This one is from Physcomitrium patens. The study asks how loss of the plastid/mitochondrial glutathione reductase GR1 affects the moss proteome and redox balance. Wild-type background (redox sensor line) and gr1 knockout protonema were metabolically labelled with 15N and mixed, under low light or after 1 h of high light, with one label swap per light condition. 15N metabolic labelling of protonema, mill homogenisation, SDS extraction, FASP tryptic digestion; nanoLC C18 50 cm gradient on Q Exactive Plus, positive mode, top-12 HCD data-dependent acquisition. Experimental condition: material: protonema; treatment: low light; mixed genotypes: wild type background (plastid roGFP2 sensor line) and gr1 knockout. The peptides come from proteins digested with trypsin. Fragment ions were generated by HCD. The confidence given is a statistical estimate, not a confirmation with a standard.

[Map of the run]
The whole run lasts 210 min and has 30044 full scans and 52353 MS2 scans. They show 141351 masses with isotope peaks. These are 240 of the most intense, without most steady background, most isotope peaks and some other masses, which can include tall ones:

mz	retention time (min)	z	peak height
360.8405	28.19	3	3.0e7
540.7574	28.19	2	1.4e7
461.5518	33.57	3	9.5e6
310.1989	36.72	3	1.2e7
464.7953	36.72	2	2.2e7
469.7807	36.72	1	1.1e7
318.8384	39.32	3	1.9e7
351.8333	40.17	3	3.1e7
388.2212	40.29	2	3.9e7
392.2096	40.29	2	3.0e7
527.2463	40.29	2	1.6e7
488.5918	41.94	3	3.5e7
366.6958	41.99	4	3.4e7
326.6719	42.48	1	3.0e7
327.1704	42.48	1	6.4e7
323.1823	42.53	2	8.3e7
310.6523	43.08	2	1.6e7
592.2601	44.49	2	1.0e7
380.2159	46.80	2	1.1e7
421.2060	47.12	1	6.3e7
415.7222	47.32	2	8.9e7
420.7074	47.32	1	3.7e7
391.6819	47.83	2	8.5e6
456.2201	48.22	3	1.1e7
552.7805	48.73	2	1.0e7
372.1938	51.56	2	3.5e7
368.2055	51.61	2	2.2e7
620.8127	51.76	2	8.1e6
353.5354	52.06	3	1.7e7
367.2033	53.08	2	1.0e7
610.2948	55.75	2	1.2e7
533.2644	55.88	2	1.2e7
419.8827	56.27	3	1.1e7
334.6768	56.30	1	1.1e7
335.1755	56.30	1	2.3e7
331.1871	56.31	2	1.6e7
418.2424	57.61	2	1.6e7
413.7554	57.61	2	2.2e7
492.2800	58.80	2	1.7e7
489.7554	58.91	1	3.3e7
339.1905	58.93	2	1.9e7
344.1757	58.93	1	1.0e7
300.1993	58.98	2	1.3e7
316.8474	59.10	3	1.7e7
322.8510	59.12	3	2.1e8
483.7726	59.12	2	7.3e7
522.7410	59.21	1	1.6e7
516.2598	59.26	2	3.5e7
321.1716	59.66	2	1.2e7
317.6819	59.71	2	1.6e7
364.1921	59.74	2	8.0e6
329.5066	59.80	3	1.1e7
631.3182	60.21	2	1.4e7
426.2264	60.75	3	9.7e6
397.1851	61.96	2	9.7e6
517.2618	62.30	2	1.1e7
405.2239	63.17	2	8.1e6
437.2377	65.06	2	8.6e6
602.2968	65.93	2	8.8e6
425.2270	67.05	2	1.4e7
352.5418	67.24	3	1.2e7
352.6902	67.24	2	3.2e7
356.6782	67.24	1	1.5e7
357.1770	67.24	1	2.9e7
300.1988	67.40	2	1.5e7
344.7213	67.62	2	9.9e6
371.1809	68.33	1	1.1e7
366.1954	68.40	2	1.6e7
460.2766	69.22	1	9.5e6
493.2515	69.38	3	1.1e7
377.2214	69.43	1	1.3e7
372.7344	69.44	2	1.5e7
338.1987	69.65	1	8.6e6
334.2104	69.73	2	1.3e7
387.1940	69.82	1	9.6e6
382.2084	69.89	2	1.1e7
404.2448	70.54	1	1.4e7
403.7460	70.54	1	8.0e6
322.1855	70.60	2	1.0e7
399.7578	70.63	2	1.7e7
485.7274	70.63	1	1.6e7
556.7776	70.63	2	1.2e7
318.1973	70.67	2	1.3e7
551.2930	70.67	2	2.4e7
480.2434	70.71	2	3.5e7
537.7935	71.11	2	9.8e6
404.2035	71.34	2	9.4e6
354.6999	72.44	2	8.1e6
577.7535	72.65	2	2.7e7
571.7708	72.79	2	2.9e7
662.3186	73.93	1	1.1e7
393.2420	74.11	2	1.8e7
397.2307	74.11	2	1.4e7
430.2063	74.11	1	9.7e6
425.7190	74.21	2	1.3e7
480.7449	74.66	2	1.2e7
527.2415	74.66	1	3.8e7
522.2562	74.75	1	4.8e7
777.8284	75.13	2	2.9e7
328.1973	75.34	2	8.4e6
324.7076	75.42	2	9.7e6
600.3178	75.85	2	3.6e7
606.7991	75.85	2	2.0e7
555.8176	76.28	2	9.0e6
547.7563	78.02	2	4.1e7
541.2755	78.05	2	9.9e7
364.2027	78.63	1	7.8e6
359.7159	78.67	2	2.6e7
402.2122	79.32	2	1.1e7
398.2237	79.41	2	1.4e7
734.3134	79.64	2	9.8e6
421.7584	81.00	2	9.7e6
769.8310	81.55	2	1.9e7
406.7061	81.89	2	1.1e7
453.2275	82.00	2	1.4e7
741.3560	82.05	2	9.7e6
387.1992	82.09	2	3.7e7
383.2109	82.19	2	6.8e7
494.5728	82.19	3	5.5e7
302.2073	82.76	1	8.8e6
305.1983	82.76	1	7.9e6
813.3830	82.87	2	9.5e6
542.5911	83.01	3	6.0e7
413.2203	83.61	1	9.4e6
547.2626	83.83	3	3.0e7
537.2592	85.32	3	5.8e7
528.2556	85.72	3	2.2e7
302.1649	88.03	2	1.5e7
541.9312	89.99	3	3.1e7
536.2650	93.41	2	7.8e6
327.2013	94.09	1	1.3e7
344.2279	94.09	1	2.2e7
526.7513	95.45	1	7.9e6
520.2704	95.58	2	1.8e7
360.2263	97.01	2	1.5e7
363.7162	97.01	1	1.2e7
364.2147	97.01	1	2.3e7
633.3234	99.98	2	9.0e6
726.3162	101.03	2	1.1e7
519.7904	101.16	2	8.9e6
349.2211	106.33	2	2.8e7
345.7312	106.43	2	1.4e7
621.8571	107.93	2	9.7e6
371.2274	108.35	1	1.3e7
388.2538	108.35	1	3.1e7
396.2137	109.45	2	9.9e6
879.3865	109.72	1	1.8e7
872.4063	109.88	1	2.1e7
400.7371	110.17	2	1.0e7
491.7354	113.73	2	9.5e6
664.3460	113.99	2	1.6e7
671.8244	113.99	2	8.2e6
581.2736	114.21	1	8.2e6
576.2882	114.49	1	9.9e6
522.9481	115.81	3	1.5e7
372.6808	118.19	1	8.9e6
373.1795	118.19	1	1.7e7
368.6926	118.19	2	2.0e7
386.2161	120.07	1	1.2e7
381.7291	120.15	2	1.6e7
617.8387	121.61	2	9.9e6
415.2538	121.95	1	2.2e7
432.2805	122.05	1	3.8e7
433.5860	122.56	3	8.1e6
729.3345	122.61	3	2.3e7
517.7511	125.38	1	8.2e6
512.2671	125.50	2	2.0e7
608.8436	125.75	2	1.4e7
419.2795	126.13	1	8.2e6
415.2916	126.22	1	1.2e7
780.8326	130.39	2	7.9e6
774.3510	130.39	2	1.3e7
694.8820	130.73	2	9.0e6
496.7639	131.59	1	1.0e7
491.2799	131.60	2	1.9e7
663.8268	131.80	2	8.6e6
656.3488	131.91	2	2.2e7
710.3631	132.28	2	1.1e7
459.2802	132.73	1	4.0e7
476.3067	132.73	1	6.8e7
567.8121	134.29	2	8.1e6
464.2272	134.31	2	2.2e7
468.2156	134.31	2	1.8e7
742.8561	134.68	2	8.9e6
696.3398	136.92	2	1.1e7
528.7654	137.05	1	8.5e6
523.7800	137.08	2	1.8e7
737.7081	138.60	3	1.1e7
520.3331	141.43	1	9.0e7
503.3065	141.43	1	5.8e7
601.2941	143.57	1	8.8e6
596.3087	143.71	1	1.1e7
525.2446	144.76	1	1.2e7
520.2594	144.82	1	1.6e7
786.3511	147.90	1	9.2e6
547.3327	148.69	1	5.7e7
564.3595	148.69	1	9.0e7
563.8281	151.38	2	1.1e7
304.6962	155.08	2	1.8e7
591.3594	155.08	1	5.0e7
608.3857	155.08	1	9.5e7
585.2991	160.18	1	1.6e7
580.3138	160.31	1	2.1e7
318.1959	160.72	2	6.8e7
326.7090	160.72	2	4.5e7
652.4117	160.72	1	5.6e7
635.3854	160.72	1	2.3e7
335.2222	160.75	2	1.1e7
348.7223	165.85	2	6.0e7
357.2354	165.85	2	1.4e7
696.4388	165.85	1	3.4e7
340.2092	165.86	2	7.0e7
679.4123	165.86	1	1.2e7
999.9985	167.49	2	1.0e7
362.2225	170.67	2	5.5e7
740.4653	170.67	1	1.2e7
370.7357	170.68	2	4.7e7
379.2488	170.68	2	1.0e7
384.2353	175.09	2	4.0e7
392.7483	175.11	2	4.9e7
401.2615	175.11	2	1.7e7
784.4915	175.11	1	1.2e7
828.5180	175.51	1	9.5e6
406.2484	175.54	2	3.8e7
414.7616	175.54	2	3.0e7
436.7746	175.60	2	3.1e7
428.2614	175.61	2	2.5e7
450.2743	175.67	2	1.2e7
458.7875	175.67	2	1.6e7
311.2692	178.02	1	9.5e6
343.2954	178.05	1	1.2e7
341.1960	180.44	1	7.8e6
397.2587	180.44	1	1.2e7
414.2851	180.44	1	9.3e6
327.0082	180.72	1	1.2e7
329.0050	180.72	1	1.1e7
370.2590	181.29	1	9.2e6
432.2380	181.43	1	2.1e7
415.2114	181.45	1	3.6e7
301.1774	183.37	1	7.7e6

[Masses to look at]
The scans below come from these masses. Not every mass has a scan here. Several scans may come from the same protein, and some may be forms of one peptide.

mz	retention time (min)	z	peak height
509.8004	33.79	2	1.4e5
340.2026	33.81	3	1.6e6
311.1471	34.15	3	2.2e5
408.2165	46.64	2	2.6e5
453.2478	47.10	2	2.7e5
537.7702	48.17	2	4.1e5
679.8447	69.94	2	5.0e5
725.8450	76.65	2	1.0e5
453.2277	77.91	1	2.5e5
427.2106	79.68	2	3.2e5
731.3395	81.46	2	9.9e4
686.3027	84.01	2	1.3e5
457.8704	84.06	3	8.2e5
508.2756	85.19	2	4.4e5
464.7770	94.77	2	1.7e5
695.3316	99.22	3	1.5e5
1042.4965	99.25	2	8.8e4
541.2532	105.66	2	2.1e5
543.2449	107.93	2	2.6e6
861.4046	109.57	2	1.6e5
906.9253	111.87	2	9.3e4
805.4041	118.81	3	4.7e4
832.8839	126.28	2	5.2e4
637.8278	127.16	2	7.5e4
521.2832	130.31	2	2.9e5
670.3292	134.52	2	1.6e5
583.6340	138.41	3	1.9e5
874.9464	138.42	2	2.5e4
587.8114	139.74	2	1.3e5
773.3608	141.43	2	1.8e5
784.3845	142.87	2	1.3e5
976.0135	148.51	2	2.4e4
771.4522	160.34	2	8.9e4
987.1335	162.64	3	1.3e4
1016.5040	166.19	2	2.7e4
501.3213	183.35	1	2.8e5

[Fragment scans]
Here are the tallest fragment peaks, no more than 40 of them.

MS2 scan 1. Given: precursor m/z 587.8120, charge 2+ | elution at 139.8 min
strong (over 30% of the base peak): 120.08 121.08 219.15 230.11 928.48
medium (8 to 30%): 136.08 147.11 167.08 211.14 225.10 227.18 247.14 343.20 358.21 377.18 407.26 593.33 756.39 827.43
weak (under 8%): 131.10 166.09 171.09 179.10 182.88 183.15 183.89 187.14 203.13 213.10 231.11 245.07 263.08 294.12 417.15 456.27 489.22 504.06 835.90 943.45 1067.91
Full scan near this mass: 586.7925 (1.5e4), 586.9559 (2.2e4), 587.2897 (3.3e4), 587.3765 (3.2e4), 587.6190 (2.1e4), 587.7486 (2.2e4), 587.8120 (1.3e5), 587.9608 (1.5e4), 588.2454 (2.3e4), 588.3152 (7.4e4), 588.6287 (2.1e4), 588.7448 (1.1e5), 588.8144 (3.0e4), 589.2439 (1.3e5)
Peaks accounted for: 147.11: y1; 407.26: y3; 593.33: y5; 756.39: y6; 827.43: y7; 928.48: y8; 247.14: b2; 219.15: a2; 120.08: Imm-F; 136.08: Imm-Y
Match: FVTAYGEFLK
Confidence: firm, 99%
From: glycerate dehydrogenase (LOC112272755, A9U188)

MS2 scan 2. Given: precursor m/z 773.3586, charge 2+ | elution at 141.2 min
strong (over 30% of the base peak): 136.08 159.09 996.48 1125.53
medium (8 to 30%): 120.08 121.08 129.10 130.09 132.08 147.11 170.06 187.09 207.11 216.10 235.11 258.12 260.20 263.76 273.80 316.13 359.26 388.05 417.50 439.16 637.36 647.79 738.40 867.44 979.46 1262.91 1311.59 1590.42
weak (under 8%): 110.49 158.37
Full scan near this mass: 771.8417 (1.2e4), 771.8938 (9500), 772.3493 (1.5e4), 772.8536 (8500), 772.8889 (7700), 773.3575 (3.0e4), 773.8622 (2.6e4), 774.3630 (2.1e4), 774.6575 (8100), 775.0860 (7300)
Peaks accounted for: 147.11: y1; 260.20: y2; 359.26: y3; 637.36: y5; 738.40: y6; 867.44: y7; 996.48: y8; 1125.53: y9; 1311.59: y10; 235.11: b2; 129.10: y1-H2O; 130.09: y1-NH3; 979.46: y8-NH3; 647.79: y10-NH3^2; 207.11: a2; 258.12: int. AW; 316.13: int. WE; 136.08: Imm-Y; 159.09: Imm-W
Match: YAWEEETDYVIK
Confidence: firm, 99%
From: trans-cinnamate 4-monooxygenase (LOC112281483, A0A2K1KPH8)

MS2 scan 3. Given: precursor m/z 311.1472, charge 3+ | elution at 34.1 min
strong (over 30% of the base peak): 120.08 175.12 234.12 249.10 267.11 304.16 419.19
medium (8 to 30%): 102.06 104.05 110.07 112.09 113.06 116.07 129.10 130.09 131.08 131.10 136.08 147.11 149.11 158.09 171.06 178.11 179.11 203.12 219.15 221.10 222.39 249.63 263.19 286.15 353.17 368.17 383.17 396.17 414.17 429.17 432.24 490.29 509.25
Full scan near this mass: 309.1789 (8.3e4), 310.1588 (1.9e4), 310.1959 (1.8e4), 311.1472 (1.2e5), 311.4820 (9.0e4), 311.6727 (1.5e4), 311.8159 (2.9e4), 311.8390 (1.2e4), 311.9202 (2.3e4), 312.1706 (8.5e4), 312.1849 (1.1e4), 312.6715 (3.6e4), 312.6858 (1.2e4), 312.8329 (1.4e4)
Peaks accounted for: 175.12: y1; 304.16: y2; 419.19: y3; 267.11: b2; 414.17: b3; 158.09: y1-NH3; 286.15: y2-H2O; 249.10: b2-H2O; 396.17: b3-H2O; 102.06: a1; 110.07: Imm-H; 112.09: Imm-R-NH3; 120.08: Imm-F
Match: EHFVDER
Confidence: good, 85%
From: trans-cinnamate 4-monooxygenase (LOC112281483, A0A2K1KPH8)

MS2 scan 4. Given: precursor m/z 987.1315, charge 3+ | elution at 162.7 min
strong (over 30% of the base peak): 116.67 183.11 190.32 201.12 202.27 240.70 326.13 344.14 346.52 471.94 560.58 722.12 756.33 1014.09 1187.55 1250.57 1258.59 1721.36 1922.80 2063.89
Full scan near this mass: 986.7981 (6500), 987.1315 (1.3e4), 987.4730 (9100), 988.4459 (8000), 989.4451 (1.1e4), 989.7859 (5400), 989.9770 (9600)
Peaks accounted for: 756.33: y6; 1187.55: y10; 1258.59: y11; 344.14: b3; 326.13: b3-H2O; 201.12: a2
Match: EVDVQDTNSLEIDELANFAVSEHNNR at M+1
Confidence: tentative, 60%
From: Cysteine proteinase inhibitor (LOC112286861, A9TIJ2), if the peptide is right

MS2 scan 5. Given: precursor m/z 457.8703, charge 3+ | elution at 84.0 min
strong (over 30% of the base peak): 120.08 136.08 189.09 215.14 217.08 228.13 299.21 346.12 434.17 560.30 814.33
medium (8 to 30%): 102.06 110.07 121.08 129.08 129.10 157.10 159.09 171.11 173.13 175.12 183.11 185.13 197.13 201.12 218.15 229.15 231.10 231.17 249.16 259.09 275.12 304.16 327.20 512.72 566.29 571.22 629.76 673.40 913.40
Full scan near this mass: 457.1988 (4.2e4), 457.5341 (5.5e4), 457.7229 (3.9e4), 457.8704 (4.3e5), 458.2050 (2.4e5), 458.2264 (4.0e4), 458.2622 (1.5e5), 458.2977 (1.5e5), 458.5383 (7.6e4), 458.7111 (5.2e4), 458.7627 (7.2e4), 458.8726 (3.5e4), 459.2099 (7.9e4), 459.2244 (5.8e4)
Peaks accounted for: 434.17: y3; 571.22: y4; 814.33: y6; 913.40: y7; 629.76: y10^2; 201.12: b2; 512.72: y8-H2O^2; 183.11: b2-H2O; 173.13: a2; 346.12: int. SEE; 102.06: Imm-E; 110.07: Imm-H; 136.08: Imm-Y; 159.09: Imm-W
Match: LSEEVGWHHYD
Confidence: firm, 99%
From: Ribosomal protein L13a (LOC112272739, A9T6N0)

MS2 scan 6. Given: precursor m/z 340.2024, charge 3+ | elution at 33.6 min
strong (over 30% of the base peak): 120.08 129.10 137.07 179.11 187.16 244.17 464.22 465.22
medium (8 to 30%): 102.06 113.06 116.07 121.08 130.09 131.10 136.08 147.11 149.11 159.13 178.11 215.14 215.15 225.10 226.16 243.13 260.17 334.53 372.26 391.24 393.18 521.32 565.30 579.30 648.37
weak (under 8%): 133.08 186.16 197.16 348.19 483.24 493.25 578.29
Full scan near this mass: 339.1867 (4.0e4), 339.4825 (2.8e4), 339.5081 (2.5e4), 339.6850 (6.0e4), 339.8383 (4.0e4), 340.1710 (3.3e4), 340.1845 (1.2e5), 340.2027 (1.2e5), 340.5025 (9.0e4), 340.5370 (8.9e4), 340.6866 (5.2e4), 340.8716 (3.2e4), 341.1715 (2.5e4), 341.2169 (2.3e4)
Peaks accounted for: 147.11: y1; 244.17: y2; 372.26: y3; 260.17: y4^2; 648.37: y5; 129.10: y1-H2O; 130.09: y1-NH3; 226.16: y2-H2O; 483.24: b4-NH3; 334.53: prec-NH3^3; 102.06: Imm-E; 120.08: Imm-F
Match: KLEEFKPK
Confidence: firm, 98%
From: Cysteine proteinase inhibitor (LOC112286861, A9TIJ2)

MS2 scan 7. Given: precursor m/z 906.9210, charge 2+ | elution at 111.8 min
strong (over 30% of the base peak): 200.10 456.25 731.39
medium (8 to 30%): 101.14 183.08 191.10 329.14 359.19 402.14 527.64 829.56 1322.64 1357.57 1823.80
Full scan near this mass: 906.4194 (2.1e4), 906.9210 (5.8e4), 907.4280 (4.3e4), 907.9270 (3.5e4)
Peaks accounted for: 191.10: y2; 359.19: y4; 456.25: y5; 200.10: b2; 329.14: b3; 183.08: b2-NH3
Match: AQEFADTGIDHTAPPATA
Confidence: good, 90%
From: Uncharacterized protein (LOC112275113, A9SP58)

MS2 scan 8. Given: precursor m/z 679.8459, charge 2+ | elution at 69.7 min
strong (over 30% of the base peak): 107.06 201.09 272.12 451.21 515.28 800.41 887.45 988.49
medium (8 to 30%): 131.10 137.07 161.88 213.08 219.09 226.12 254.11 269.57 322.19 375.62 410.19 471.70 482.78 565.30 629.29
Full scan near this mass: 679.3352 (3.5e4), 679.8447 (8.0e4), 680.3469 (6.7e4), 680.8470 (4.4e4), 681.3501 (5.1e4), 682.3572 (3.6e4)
Peaks accounted for: 515.28: y5; 800.41: y8; 887.45: y9; 988.49: y10; 201.09: b2; 272.12: b3; 254.11: b3-H2O
Match: EAAVTSDAVPAAEK
Confidence: good, 90%
From: Uncharacterized protein (LOC112275113, A9SP58)

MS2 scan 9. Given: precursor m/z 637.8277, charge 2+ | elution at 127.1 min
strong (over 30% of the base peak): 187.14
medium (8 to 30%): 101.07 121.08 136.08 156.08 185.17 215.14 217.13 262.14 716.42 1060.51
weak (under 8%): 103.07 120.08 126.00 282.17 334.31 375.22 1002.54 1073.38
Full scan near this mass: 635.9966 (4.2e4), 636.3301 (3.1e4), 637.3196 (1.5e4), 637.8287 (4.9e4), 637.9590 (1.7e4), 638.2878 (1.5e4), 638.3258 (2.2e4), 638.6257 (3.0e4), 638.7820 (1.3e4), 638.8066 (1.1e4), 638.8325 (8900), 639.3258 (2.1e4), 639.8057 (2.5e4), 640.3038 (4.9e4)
Peaks accounted for: 262.14: y2; 375.22: y3; 716.42: y6; 1060.51: y9; 215.14: b2; 187.14: a2
Match: TIDNDIDIIDK
Confidence: good, 90%
From: ATP-dependent 6-phosphofructokinase (LOC112291863, A0A2K1JJR9)

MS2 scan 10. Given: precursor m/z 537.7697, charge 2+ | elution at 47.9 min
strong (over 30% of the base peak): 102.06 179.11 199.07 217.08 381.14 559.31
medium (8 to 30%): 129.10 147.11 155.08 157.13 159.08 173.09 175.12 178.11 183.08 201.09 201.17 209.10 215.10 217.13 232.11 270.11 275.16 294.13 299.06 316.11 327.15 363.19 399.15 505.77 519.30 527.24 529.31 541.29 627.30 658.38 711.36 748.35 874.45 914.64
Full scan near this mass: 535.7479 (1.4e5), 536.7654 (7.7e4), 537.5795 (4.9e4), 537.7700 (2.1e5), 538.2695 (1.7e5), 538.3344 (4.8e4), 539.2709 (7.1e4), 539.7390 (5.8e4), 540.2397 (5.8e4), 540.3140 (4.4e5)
Peaks accounted for: 147.11: y1; 363.19: y3; 559.31: y5; 658.38: y6; 874.45: y8; 201.09: b2; 129.10: y1-H2O; 541.29: y5-H2O; 183.08: b2-H2O; 270.11: b3-H2O; 399.15: b4-H2O; 102.06: a1; 173.09: a2
Match: EASEVPVSEK
Confidence: firm, 99%
From: Uncharacterized protein (LOC112275113, A9SP58)

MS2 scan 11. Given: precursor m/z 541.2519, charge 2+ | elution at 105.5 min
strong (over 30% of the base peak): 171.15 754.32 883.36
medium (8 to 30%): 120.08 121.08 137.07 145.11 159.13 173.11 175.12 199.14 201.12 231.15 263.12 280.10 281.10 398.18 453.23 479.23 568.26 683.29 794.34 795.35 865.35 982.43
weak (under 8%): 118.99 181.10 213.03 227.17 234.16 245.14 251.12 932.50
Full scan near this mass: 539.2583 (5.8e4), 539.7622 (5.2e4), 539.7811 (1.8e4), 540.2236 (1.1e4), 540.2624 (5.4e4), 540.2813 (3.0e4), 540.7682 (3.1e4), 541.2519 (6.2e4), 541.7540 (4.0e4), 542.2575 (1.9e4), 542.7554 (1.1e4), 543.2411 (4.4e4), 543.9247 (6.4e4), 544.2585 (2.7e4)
Peaks accounted for: 175.12: y1; 453.23: y3; 568.26: y4; 683.29: y5; 754.32: y6; 883.36: y7; 982.43: y8; 199.14: b2; 865.35: y7-H2O; 171.15: a2; 120.08: Imm-F
Match: VVEADDFMR
Confidence: firm, 99%
From: glycerate dehydrogenase (LOC112272755, A9U188)

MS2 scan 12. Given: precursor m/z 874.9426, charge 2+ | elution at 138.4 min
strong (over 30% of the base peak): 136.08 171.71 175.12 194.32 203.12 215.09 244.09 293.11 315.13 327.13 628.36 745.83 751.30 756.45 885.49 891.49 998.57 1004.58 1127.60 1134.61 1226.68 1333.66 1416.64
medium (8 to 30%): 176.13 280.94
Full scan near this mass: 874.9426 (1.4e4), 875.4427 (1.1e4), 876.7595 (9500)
Peaks accounted for: 175.12: y1; 628.36: y5; 756.45: y6; 885.49: y7; 998.57: y8; 1127.60: y9; 1226.68: y10; 751.30: b6; 293.11: int. YE; 136.08: Imm-Y
Match: ETYEVELEKPWGLR
Confidence: good, 90%
From: PDZ domain-containing protein (LOC112272708, A0A2K1IYJ7)

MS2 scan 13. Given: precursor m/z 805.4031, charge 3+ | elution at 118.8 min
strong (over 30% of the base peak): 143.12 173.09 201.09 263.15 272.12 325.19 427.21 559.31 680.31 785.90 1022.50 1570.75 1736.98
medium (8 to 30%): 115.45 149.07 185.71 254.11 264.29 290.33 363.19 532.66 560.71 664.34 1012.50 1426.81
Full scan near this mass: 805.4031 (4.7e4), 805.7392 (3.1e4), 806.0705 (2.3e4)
Relative to scan 10, this peptide measures about 1339.66 Da heavier. Shared peaks include that scan's b2, y3 and y5.
Peaks accounted for: 363.19: y3; 559.31: y5; 785.90: y15^2; 1022.50: y20^2; 201.09: b2; 272.12: b3; 1012.50: b11; 254.11: b3-H2O; 173.09: a2
Match: EAAVTSDAVPAAEKEASEVPVSEK
Confidence: good, 90%
From: Uncharacterized protein (LOC112275113, A9SP58)

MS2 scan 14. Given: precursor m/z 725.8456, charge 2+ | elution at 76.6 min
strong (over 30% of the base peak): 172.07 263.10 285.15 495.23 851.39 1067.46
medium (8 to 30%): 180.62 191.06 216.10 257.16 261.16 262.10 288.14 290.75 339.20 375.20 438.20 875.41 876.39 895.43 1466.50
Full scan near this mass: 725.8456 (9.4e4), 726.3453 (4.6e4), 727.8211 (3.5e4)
Peaks accounted for: 261.16: y2; 375.20: y3; 851.39: y7; 1067.46: y9; 172.07: b2; 285.15: b3; 895.43: b9-H2O; 257.16: a3
Match: GNLVSEPDTYNNK
Confidence: firm, 99%
From: trans-cinnamate 4-monooxygenase (LOC112281483, A0A2K1KPH8)

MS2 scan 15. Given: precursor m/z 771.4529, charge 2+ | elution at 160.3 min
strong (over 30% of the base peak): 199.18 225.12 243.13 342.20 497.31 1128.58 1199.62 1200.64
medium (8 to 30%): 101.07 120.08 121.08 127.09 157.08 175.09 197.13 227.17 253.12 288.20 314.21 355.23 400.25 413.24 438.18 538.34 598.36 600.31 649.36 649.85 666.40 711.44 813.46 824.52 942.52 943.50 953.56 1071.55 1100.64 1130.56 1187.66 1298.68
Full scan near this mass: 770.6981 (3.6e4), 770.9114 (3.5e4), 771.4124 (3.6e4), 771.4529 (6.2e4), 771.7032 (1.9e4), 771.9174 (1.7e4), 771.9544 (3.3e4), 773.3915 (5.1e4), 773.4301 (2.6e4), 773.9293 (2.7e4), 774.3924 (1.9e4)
Peaks accounted for: 400.25: y4; 497.31: y5; 598.36: y6; 711.44: y7; 824.52: y8; 953.56: y9; 1100.64: y10; 1187.66: y11; 227.17: b2; 355.23: b3; 1298.68: y12-NH3; 649.36: y12-H2O^2; 649.85: y12-NH3^2; 199.18: a2; 101.07: Imm-Q; 120.08: Imm-F
Match: LIQSFELLTPPGVK
Confidence: firm, 99%
From: trans-cinnamate 4-monooxygenase (LOC112281483, A0A2K1KPH8)

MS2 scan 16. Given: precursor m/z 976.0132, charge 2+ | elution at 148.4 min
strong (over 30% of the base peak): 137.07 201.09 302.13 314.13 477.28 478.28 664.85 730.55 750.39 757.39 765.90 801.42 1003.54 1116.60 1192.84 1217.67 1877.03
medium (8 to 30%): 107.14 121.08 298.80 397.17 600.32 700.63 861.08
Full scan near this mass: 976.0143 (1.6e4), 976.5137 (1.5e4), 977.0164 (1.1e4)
Peaks accounted for: 478.28: b5; 750.39: b8; 1003.54: b11; 1116.60: b12; 1217.67: b13; 600.32: b13-H2O^2; 664.85: b14-H2O^2; 765.90: b16-H2O^2; 801.42: b17-H2O^2; 201.09: int. AE; 302.13: int. TAE
Match: HGIAVGNTPGVLTETTAELA
Confidence: fair, 80%
From: glycerate dehydrogenase (LOC112272755, A9U188), if the peptide is right

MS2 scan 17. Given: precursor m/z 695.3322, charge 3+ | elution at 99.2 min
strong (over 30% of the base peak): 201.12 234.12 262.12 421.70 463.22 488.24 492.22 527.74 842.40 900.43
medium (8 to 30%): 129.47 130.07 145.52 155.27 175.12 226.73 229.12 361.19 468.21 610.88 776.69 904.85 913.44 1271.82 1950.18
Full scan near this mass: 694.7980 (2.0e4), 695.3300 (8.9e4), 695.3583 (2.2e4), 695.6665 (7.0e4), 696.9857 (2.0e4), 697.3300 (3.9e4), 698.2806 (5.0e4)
Peaks accounted for: 175.12: y1; 488.24: y4; 842.40: y8; 421.70: y8^2; 913.44: y9; 229.12: b2; 201.12: a2
Match: EVSEAAPTESAVAPAADTPDR
Confidence: good, 90%
From: Uncharacterized protein (LOC112275113, A9SP58)

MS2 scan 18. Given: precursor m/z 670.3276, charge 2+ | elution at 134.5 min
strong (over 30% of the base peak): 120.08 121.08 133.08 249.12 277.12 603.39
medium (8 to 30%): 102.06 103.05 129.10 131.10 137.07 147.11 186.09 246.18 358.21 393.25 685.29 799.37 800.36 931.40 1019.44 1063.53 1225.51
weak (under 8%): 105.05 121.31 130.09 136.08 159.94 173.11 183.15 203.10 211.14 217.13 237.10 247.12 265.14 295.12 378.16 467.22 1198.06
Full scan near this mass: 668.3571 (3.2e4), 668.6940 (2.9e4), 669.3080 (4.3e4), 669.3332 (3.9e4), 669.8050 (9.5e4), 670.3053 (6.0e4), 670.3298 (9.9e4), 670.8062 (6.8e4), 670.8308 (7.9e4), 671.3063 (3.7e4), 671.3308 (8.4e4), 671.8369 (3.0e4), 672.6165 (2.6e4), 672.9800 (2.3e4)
Peaks accounted for: 147.11: y1; 246.18: y2; 393.25: y3; 603.39: y5; 1063.53: y9; 277.12: b2; 129.10: y1-H2O; 130.09: y1-NH3; 249.12: a2; 183.15: int. PL-CO; 211.14: int. PL; 358.21: int. PLF; 102.06: Imm-E; 120.08: Imm-F
Match: FETEDDPLFVK
Confidence: firm, 99%
From: trans-cinnamate 4-monooxygenase (LOC112281483, A0A2K1KPH8)

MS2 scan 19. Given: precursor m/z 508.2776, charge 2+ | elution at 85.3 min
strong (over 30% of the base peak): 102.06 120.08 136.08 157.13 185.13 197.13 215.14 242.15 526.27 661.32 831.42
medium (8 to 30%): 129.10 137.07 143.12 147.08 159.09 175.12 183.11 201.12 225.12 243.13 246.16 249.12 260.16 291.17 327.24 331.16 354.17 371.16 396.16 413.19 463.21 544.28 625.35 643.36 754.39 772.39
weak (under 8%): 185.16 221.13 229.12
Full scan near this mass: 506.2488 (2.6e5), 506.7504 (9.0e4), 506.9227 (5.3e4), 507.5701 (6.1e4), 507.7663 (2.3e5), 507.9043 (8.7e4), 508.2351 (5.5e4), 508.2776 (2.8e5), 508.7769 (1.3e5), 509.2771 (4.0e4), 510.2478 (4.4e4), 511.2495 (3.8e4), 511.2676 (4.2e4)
Peaks accounted for: 291.17: y3; 463.21: y5; 661.32: y7; 331.16: y7^2; 831.42: y9; 185.13: b2; 242.15: b3; 129.10: y1-H2O; 157.13: a2; 371.16: int. PTGD
Match: ALGLPTGDGSK
Confidence: firm, 99%
From: glycerate dehydrogenase (LOC112272755, A9U188)

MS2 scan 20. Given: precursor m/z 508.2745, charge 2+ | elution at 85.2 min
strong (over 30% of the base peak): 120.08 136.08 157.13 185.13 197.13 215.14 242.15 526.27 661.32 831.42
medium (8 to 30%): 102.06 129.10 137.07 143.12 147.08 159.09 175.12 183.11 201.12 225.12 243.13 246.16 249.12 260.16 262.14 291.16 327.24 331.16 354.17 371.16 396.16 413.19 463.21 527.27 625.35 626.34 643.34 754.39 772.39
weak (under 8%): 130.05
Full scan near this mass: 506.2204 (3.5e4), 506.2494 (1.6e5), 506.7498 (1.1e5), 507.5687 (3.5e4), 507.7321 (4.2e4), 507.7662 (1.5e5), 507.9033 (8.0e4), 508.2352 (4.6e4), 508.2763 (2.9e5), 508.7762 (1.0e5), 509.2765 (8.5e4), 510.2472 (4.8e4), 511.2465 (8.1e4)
Same precursor as scan 19 and at about the same time. Recurring here: that scan's b2, b3, y3, y5, y7, y7^2 and y9.
Peaks accounted for: 291.16: y3; 463.21: y5; 661.32: y7; 331.16: y7^2; 831.42: y9; 185.13: b2; 242.15: b3; 129.10: y1-H2O; 157.13: a2; 371.16: int. PTGD
Match: ALGLPTGDGSK
Confidence: firm, 99%
From: glycerate dehydrogenase (LOC112272755, A9U188)

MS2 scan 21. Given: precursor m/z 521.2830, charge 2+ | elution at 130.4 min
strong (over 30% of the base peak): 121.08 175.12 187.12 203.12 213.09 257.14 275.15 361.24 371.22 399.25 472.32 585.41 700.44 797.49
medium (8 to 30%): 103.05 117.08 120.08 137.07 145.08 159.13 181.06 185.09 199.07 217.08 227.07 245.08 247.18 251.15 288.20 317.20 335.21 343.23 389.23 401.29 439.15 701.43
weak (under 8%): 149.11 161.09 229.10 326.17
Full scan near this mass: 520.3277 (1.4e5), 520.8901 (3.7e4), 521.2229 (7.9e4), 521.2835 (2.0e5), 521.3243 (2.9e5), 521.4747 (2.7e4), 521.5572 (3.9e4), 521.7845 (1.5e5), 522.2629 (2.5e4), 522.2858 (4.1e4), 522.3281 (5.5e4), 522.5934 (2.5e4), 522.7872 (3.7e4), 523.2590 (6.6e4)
Peaks accounted for: 175.12: y1; 288.20: y2; 401.29: y3; 472.32: y4; 585.41: y5; 700.44: y6; 797.49: y7; 399.25: y7^2; 245.08: b2; 227.07: b2-H2O; 439.15: b4-H2O; 217.08: a2; 326.17: int. PDL
Match: EDPDLALLR
Confidence: firm, 99%
From: PDZ domain-containing protein (LOC112272708, A0A2K1IYJ7)

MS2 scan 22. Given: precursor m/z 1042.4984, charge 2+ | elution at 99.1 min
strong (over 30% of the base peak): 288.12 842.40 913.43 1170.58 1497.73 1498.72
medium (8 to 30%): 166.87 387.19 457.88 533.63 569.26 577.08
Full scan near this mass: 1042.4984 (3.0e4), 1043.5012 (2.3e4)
Peaks accounted for: 387.19: y3; 842.40: y8; 913.43: y9; 1170.58: y12; 1497.73: y15; 569.26: b6-H2O; 288.12: int. SEA
Match: EVSEAAPTESAVAPAADTPDR
Confidence: good, 90%
From: Uncharacterized protein (LOC112275113, A9SP58)

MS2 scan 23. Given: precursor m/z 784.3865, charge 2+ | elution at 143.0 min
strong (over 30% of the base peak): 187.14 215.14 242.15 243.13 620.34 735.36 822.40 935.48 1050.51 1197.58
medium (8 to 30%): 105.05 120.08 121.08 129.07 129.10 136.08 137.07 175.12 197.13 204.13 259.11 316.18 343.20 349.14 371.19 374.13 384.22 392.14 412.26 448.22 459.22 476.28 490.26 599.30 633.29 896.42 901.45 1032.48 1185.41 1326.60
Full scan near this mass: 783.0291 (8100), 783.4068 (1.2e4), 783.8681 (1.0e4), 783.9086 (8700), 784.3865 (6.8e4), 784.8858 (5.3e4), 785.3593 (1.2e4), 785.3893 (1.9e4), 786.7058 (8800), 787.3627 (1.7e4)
Peaks accounted for: 175.12: y1; 476.28: y4; 620.34: y6; 735.36: y7; 822.40: y8; 935.48: y9; 1050.51: y10; 1197.58: y11; 599.30: y11^2; 1326.60: y12; 129.07: b2; 242.15: b3; 371.19: b4; 633.29: b6; 1032.48: y10-H2O; 343.20: a4; 187.14: int. TI-CO; 197.13: int. TI-H2O; 215.14: int. TI; 243.13: int. LE; 374.13: int. EFD-H2O; 392.14: int. EFD; 120.08: Imm-F
Match: GALEFDLSDGSSTIR
Confidence: firm, 99%
From: Peptidase S9 prolyl oligopeptidase catalytic domain-containing protein (LOC112273389, A0A2K1IUG0)

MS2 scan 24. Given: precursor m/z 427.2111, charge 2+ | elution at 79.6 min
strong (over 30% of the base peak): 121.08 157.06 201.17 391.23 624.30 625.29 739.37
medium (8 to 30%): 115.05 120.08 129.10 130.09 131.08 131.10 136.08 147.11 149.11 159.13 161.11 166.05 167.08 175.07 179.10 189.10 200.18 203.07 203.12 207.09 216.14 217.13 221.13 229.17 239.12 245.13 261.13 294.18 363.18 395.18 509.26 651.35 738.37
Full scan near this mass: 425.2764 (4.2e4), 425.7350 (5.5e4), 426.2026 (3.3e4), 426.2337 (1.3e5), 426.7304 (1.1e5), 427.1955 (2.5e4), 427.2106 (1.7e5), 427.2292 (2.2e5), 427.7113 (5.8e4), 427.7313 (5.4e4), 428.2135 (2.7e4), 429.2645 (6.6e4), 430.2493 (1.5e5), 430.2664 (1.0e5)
Peaks accounted for: 147.11: y1; 294.18: y2; 391.23: y3; 651.35: y5; 203.07: b2; 129.10: y1-H2O; 130.09: y1-NH3; 175.07: a2; 120.08: Imm-F
Match: SDLM[+15.9949]PFK
Confidence: firm, 99%
From: Peptidase S9 prolyl oligopeptidase catalytic domain-containing protein (LOC112273389, A0A2K1IUG0)

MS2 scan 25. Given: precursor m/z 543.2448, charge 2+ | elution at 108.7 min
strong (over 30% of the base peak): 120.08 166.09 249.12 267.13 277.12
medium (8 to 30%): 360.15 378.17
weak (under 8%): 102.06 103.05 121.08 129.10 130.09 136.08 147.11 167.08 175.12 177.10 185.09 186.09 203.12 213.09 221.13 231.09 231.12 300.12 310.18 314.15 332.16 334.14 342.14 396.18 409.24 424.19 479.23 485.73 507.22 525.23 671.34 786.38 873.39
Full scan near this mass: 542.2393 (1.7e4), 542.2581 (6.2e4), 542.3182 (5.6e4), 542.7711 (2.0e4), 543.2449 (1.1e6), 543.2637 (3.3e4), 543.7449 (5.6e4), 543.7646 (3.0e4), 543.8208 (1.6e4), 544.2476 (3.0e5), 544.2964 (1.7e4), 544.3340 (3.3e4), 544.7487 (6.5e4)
Peaks accounted for: 147.11: y1; 310.18: y2; 409.24: y3; 671.34: y5; 873.39: y7; 485.73: y8^2; 213.09: b2; 300.12: b3; 129.10: y1-H2O; 130.09: y1-NH3; 185.09: a2; 120.08: Imm-F; 136.08: Imm-Y
Match: DPSDFDVYK
Confidence: firm, 99%
From: Peptidase S9 prolyl oligopeptidase catalytic domain-containing protein (LOC112273389, A0A2K1IUG0)

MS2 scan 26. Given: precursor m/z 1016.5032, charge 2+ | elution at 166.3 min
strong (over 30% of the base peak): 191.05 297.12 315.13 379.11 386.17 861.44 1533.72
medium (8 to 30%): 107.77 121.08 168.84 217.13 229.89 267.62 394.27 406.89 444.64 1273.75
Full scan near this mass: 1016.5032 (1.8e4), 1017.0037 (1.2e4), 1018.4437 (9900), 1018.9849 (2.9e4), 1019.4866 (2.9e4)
Peaks accounted for: 861.44: y7; 1533.72: y13; 315.13: b3; 386.17: b4; 297.12: b3-H2O
Match: ENAAIPFEADLPEYVEPK
Confidence: tentative, 60%
From: Protein disulfide-isomerase (LOC112284935, A9U0W2), if the peptide is right

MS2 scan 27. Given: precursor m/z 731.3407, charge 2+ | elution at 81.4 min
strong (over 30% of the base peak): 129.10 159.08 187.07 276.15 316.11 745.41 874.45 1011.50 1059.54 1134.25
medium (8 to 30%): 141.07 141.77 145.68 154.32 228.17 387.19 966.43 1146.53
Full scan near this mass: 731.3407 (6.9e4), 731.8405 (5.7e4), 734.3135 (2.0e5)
Peaks accounted for: 276.15: y2; 745.41: y6; 874.45: y7; 1059.54: y9; 187.07: b2; 316.11: b3; 129.10: y1-H2O; 387.19: y3-NH3; 159.08: a2
Match: DAESNAELEVQEK
Confidence: firm, 99%
From: a variant or close relative of eRF1/Pelota-like N-terminal domain-containing protein (LOC112278147, A9T170)

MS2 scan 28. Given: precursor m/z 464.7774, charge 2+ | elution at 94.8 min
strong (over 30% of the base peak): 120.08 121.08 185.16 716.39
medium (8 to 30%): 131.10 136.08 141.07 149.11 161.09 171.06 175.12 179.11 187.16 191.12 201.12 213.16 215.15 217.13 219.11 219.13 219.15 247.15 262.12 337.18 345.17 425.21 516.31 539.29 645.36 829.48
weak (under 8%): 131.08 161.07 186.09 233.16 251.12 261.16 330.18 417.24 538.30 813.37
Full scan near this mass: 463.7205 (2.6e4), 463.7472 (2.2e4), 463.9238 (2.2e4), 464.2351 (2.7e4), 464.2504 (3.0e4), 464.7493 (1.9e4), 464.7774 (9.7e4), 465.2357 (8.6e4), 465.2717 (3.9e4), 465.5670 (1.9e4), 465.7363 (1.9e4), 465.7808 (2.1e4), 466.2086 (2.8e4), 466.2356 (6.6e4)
Peaks accounted for: 175.12: y1; 417.24: y3; 516.31: y4; 645.36: y5; 716.39: y6; 829.48: y7; 213.16: b2; 185.16: a2
Match: VIAEVLER
Confidence: firm, 99%
From: aldehyde dehydrogenase (NAD(+)) (LOC112278756, A9TIC4)

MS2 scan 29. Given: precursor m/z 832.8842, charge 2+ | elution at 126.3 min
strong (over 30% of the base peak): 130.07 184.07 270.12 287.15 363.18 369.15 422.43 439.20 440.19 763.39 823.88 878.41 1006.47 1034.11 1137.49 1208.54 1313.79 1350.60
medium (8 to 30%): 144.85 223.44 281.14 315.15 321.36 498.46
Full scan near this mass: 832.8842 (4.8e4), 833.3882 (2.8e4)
Peaks accounted for: 763.39: y7; 878.41: y8; 1006.47: y9; 1137.49: y10; 1208.54: y11; 1350.60: y13; 315.15: b2; 369.15: b3-NH3; 439.20: b4-H2O; 440.19: b4-NH3; 287.15: a2; 823.88: prec-H2O^2
Match: QWAAAMQDDVTDSVK
Confidence: good, 90%
From: Peptidase S9 prolyl oligopeptidase catalytic domain-containing protein (LOC112273389, A0A2K1IUG0)

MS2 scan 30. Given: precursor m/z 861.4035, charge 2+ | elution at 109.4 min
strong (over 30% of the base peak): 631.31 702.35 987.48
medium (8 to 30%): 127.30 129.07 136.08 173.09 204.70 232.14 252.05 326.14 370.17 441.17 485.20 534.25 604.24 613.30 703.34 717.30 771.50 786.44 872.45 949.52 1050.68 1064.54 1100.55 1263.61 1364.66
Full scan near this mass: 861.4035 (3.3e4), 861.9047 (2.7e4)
Peaks accounted for: 534.25: y6; 631.31: y7; 702.35: y8; 872.45: y10; 987.48: y11; 1100.55: y12; 1263.61: y13; 1364.66: y14; 129.07: b2; 613.30: y7-H2O; 441.17: b6-H2O; 604.24: b7-H2O; 370.17: int. PGGSA; 485.20: int. PGGSAD; 136.08: Imm-Y
Match: GADGGTYIDAVAPGGSADK
Confidence: firm, 99%
From: PDZ domain-containing protein (LOC112272708, A0A2K1IYJ7)

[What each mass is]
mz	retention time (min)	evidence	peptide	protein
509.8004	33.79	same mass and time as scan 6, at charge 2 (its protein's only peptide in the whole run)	KLEEFKPK	Cysteine proteinase inhibitor (A9TIJ2) (rests on one peptide)
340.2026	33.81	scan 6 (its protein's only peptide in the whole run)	KLEEFKPK	Cysteine proteinase inhibitor (A9TIJ2) (rests on one peptide)
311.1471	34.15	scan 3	EHFVDER	trans-cinnamate 4-monooxygenase (A0A2K1KPH8)
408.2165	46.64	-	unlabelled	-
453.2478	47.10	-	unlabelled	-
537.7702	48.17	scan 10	EASEVPVSEK	Uncharacterized protein (A9SP58)
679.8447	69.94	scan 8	EAAVTSDAVPAAEK	Uncharacterized protein (A9SP58)
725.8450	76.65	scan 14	GNLVSEPDTYNNK	trans-cinnamate 4-monooxygenase (A0A2K1KPH8)
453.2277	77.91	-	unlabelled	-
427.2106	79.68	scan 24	SDLM[+15.9949]PFK	Peptidase S9 prolyl oligopeptidase catalytic domain-containing protein (A0A2K1IUG0)
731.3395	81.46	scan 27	DAESNAELEVQEK	a variant or close relative of eRF1/Pelota-like N-terminal domain-containing protein (A9T170)
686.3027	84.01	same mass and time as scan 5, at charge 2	LSEEVGWHHYD	Ribosomal protein L13a (A9T6N0)
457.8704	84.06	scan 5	LSEEVGWHHYD	Ribosomal protein L13a (A9T6N0)
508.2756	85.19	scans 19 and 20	ALGLPTGDGSK	glycerate dehydrogenase (A9U188)
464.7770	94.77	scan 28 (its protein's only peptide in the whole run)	VIAEVLER	aldehyde dehydrogenase (NAD(+)) (A9TIC4) (rests on one peptide)
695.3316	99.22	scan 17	EVSEAAPTESAVAPAADTPDR	Uncharacterized protein (A9SP58)
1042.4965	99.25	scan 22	EVSEAAPTESAVAPAADTPDR	Uncharacterized protein (A9SP58)
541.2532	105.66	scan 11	VVEADDFMR	glycerate dehydrogenase (A9U188)
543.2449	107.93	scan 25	DPSDFDVYK	Peptidase S9 prolyl oligopeptidase catalytic domain-containing protein (A0A2K1IUG0)
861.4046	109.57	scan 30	GADGGTYIDAVAPGGSADK	PDZ domain-containing protein (A0A2K1IYJ7)
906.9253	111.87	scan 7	AQEFADTGIDHTAPPATA	Uncharacterized protein (A9SP58)
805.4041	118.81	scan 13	EAAVTSDAVPAAEKEASEVPVSEK	Uncharacterized protein (A9SP58)
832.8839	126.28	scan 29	QWAAAMQDDVTDSVK	Peptidase S9 prolyl oligopeptidase catalytic domain-containing protein (A0A2K1IUG0)
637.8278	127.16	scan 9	TIDNDIDIIDK	ATP-dependent 6-phosphofructokinase (A0A2K1JJR9)
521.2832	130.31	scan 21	EDPDLALLR	PDZ domain-containing protein (A0A2K1IYJ7)
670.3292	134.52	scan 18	FETEDDPLFVK	trans-cinnamate 4-monooxygenase (A0A2K1KPH8)
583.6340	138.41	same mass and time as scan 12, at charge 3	ETYEVELEKPWGLR	PDZ domain-containing protein (A0A2K1IYJ7)
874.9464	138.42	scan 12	ETYEVELEKPWGLR	PDZ domain-containing protein (A0A2K1IYJ7)
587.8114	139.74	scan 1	FVTAYGEFLK	glycerate dehydrogenase (A9U188)
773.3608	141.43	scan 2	YAWEEETDYVIK	trans-cinnamate 4-monooxygenase (A0A2K1KPH8)
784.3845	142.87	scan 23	GALEFDLSDGSSTIR	Peptidase S9 prolyl oligopeptidase catalytic domain-containing protein (A0A2K1IUG0)
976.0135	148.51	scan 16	HGIAVGNTPGVLTETTAELA (uncertain)	glycerate dehydrogenase (A9U188), if the peptide is right
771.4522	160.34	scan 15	LIQSFELLTPPGVK	trans-cinnamate 4-monooxygenase (A0A2K1KPH8)
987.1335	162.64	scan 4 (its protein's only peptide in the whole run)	EVDVQDTNSLEIDELANFAVSEHNNR at M+1 (uncertain)	Cysteine proteinase inhibitor (A9TIJ2), if the peptide is right (rests on one peptide)
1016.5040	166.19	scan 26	ENAAIPFEADLPEYVEPK (uncertain)	Protein disulfide-isomerase (A9U0W2), if the peptide is right
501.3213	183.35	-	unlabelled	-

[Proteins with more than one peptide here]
- Scans 1, 11, 19 and 20: 3 peptides of glycerate dehydrogenase (LOC112272755, A9U188). These scans cover residues 138-146, 206-215 and 378-388 of its 391 residues. Scan 16 may belong here too.
- Scans 2, 3, 14, 15 and 18: 5 peptides of trans-cinnamate 4-monooxygenase (LOC112281483, A0A2K1KPH8). These scans cover residues 160-171, 207-217, 267-273, 355-367 and 476-489 of its 517 residues.
- Scans 7, 8, 10, 13, 17 and 22: 5 peptides of Uncharacterized protein (LOC112275113, A9SP58). These scans cover residues 7-24, 138-161 and 172-192 of its 200 residues.
- Scans 12, 21 and 30: 3 peptides of PDZ domain-containing protein (LOC112272708, A0A2K1IYJ7). These scans cover residues 89-102, 106-124 and 293-301 of its 337 residues.
- Scans 23, 24, 25 and 29: 4 peptides of Peptidase S9 prolyl oligopeptidase catalytic domain-containing protein (LOC112273389, A0A2K1IUG0). These scans cover residues 152-160, 191-205, 271-277 and 462-476 of its 659 residues.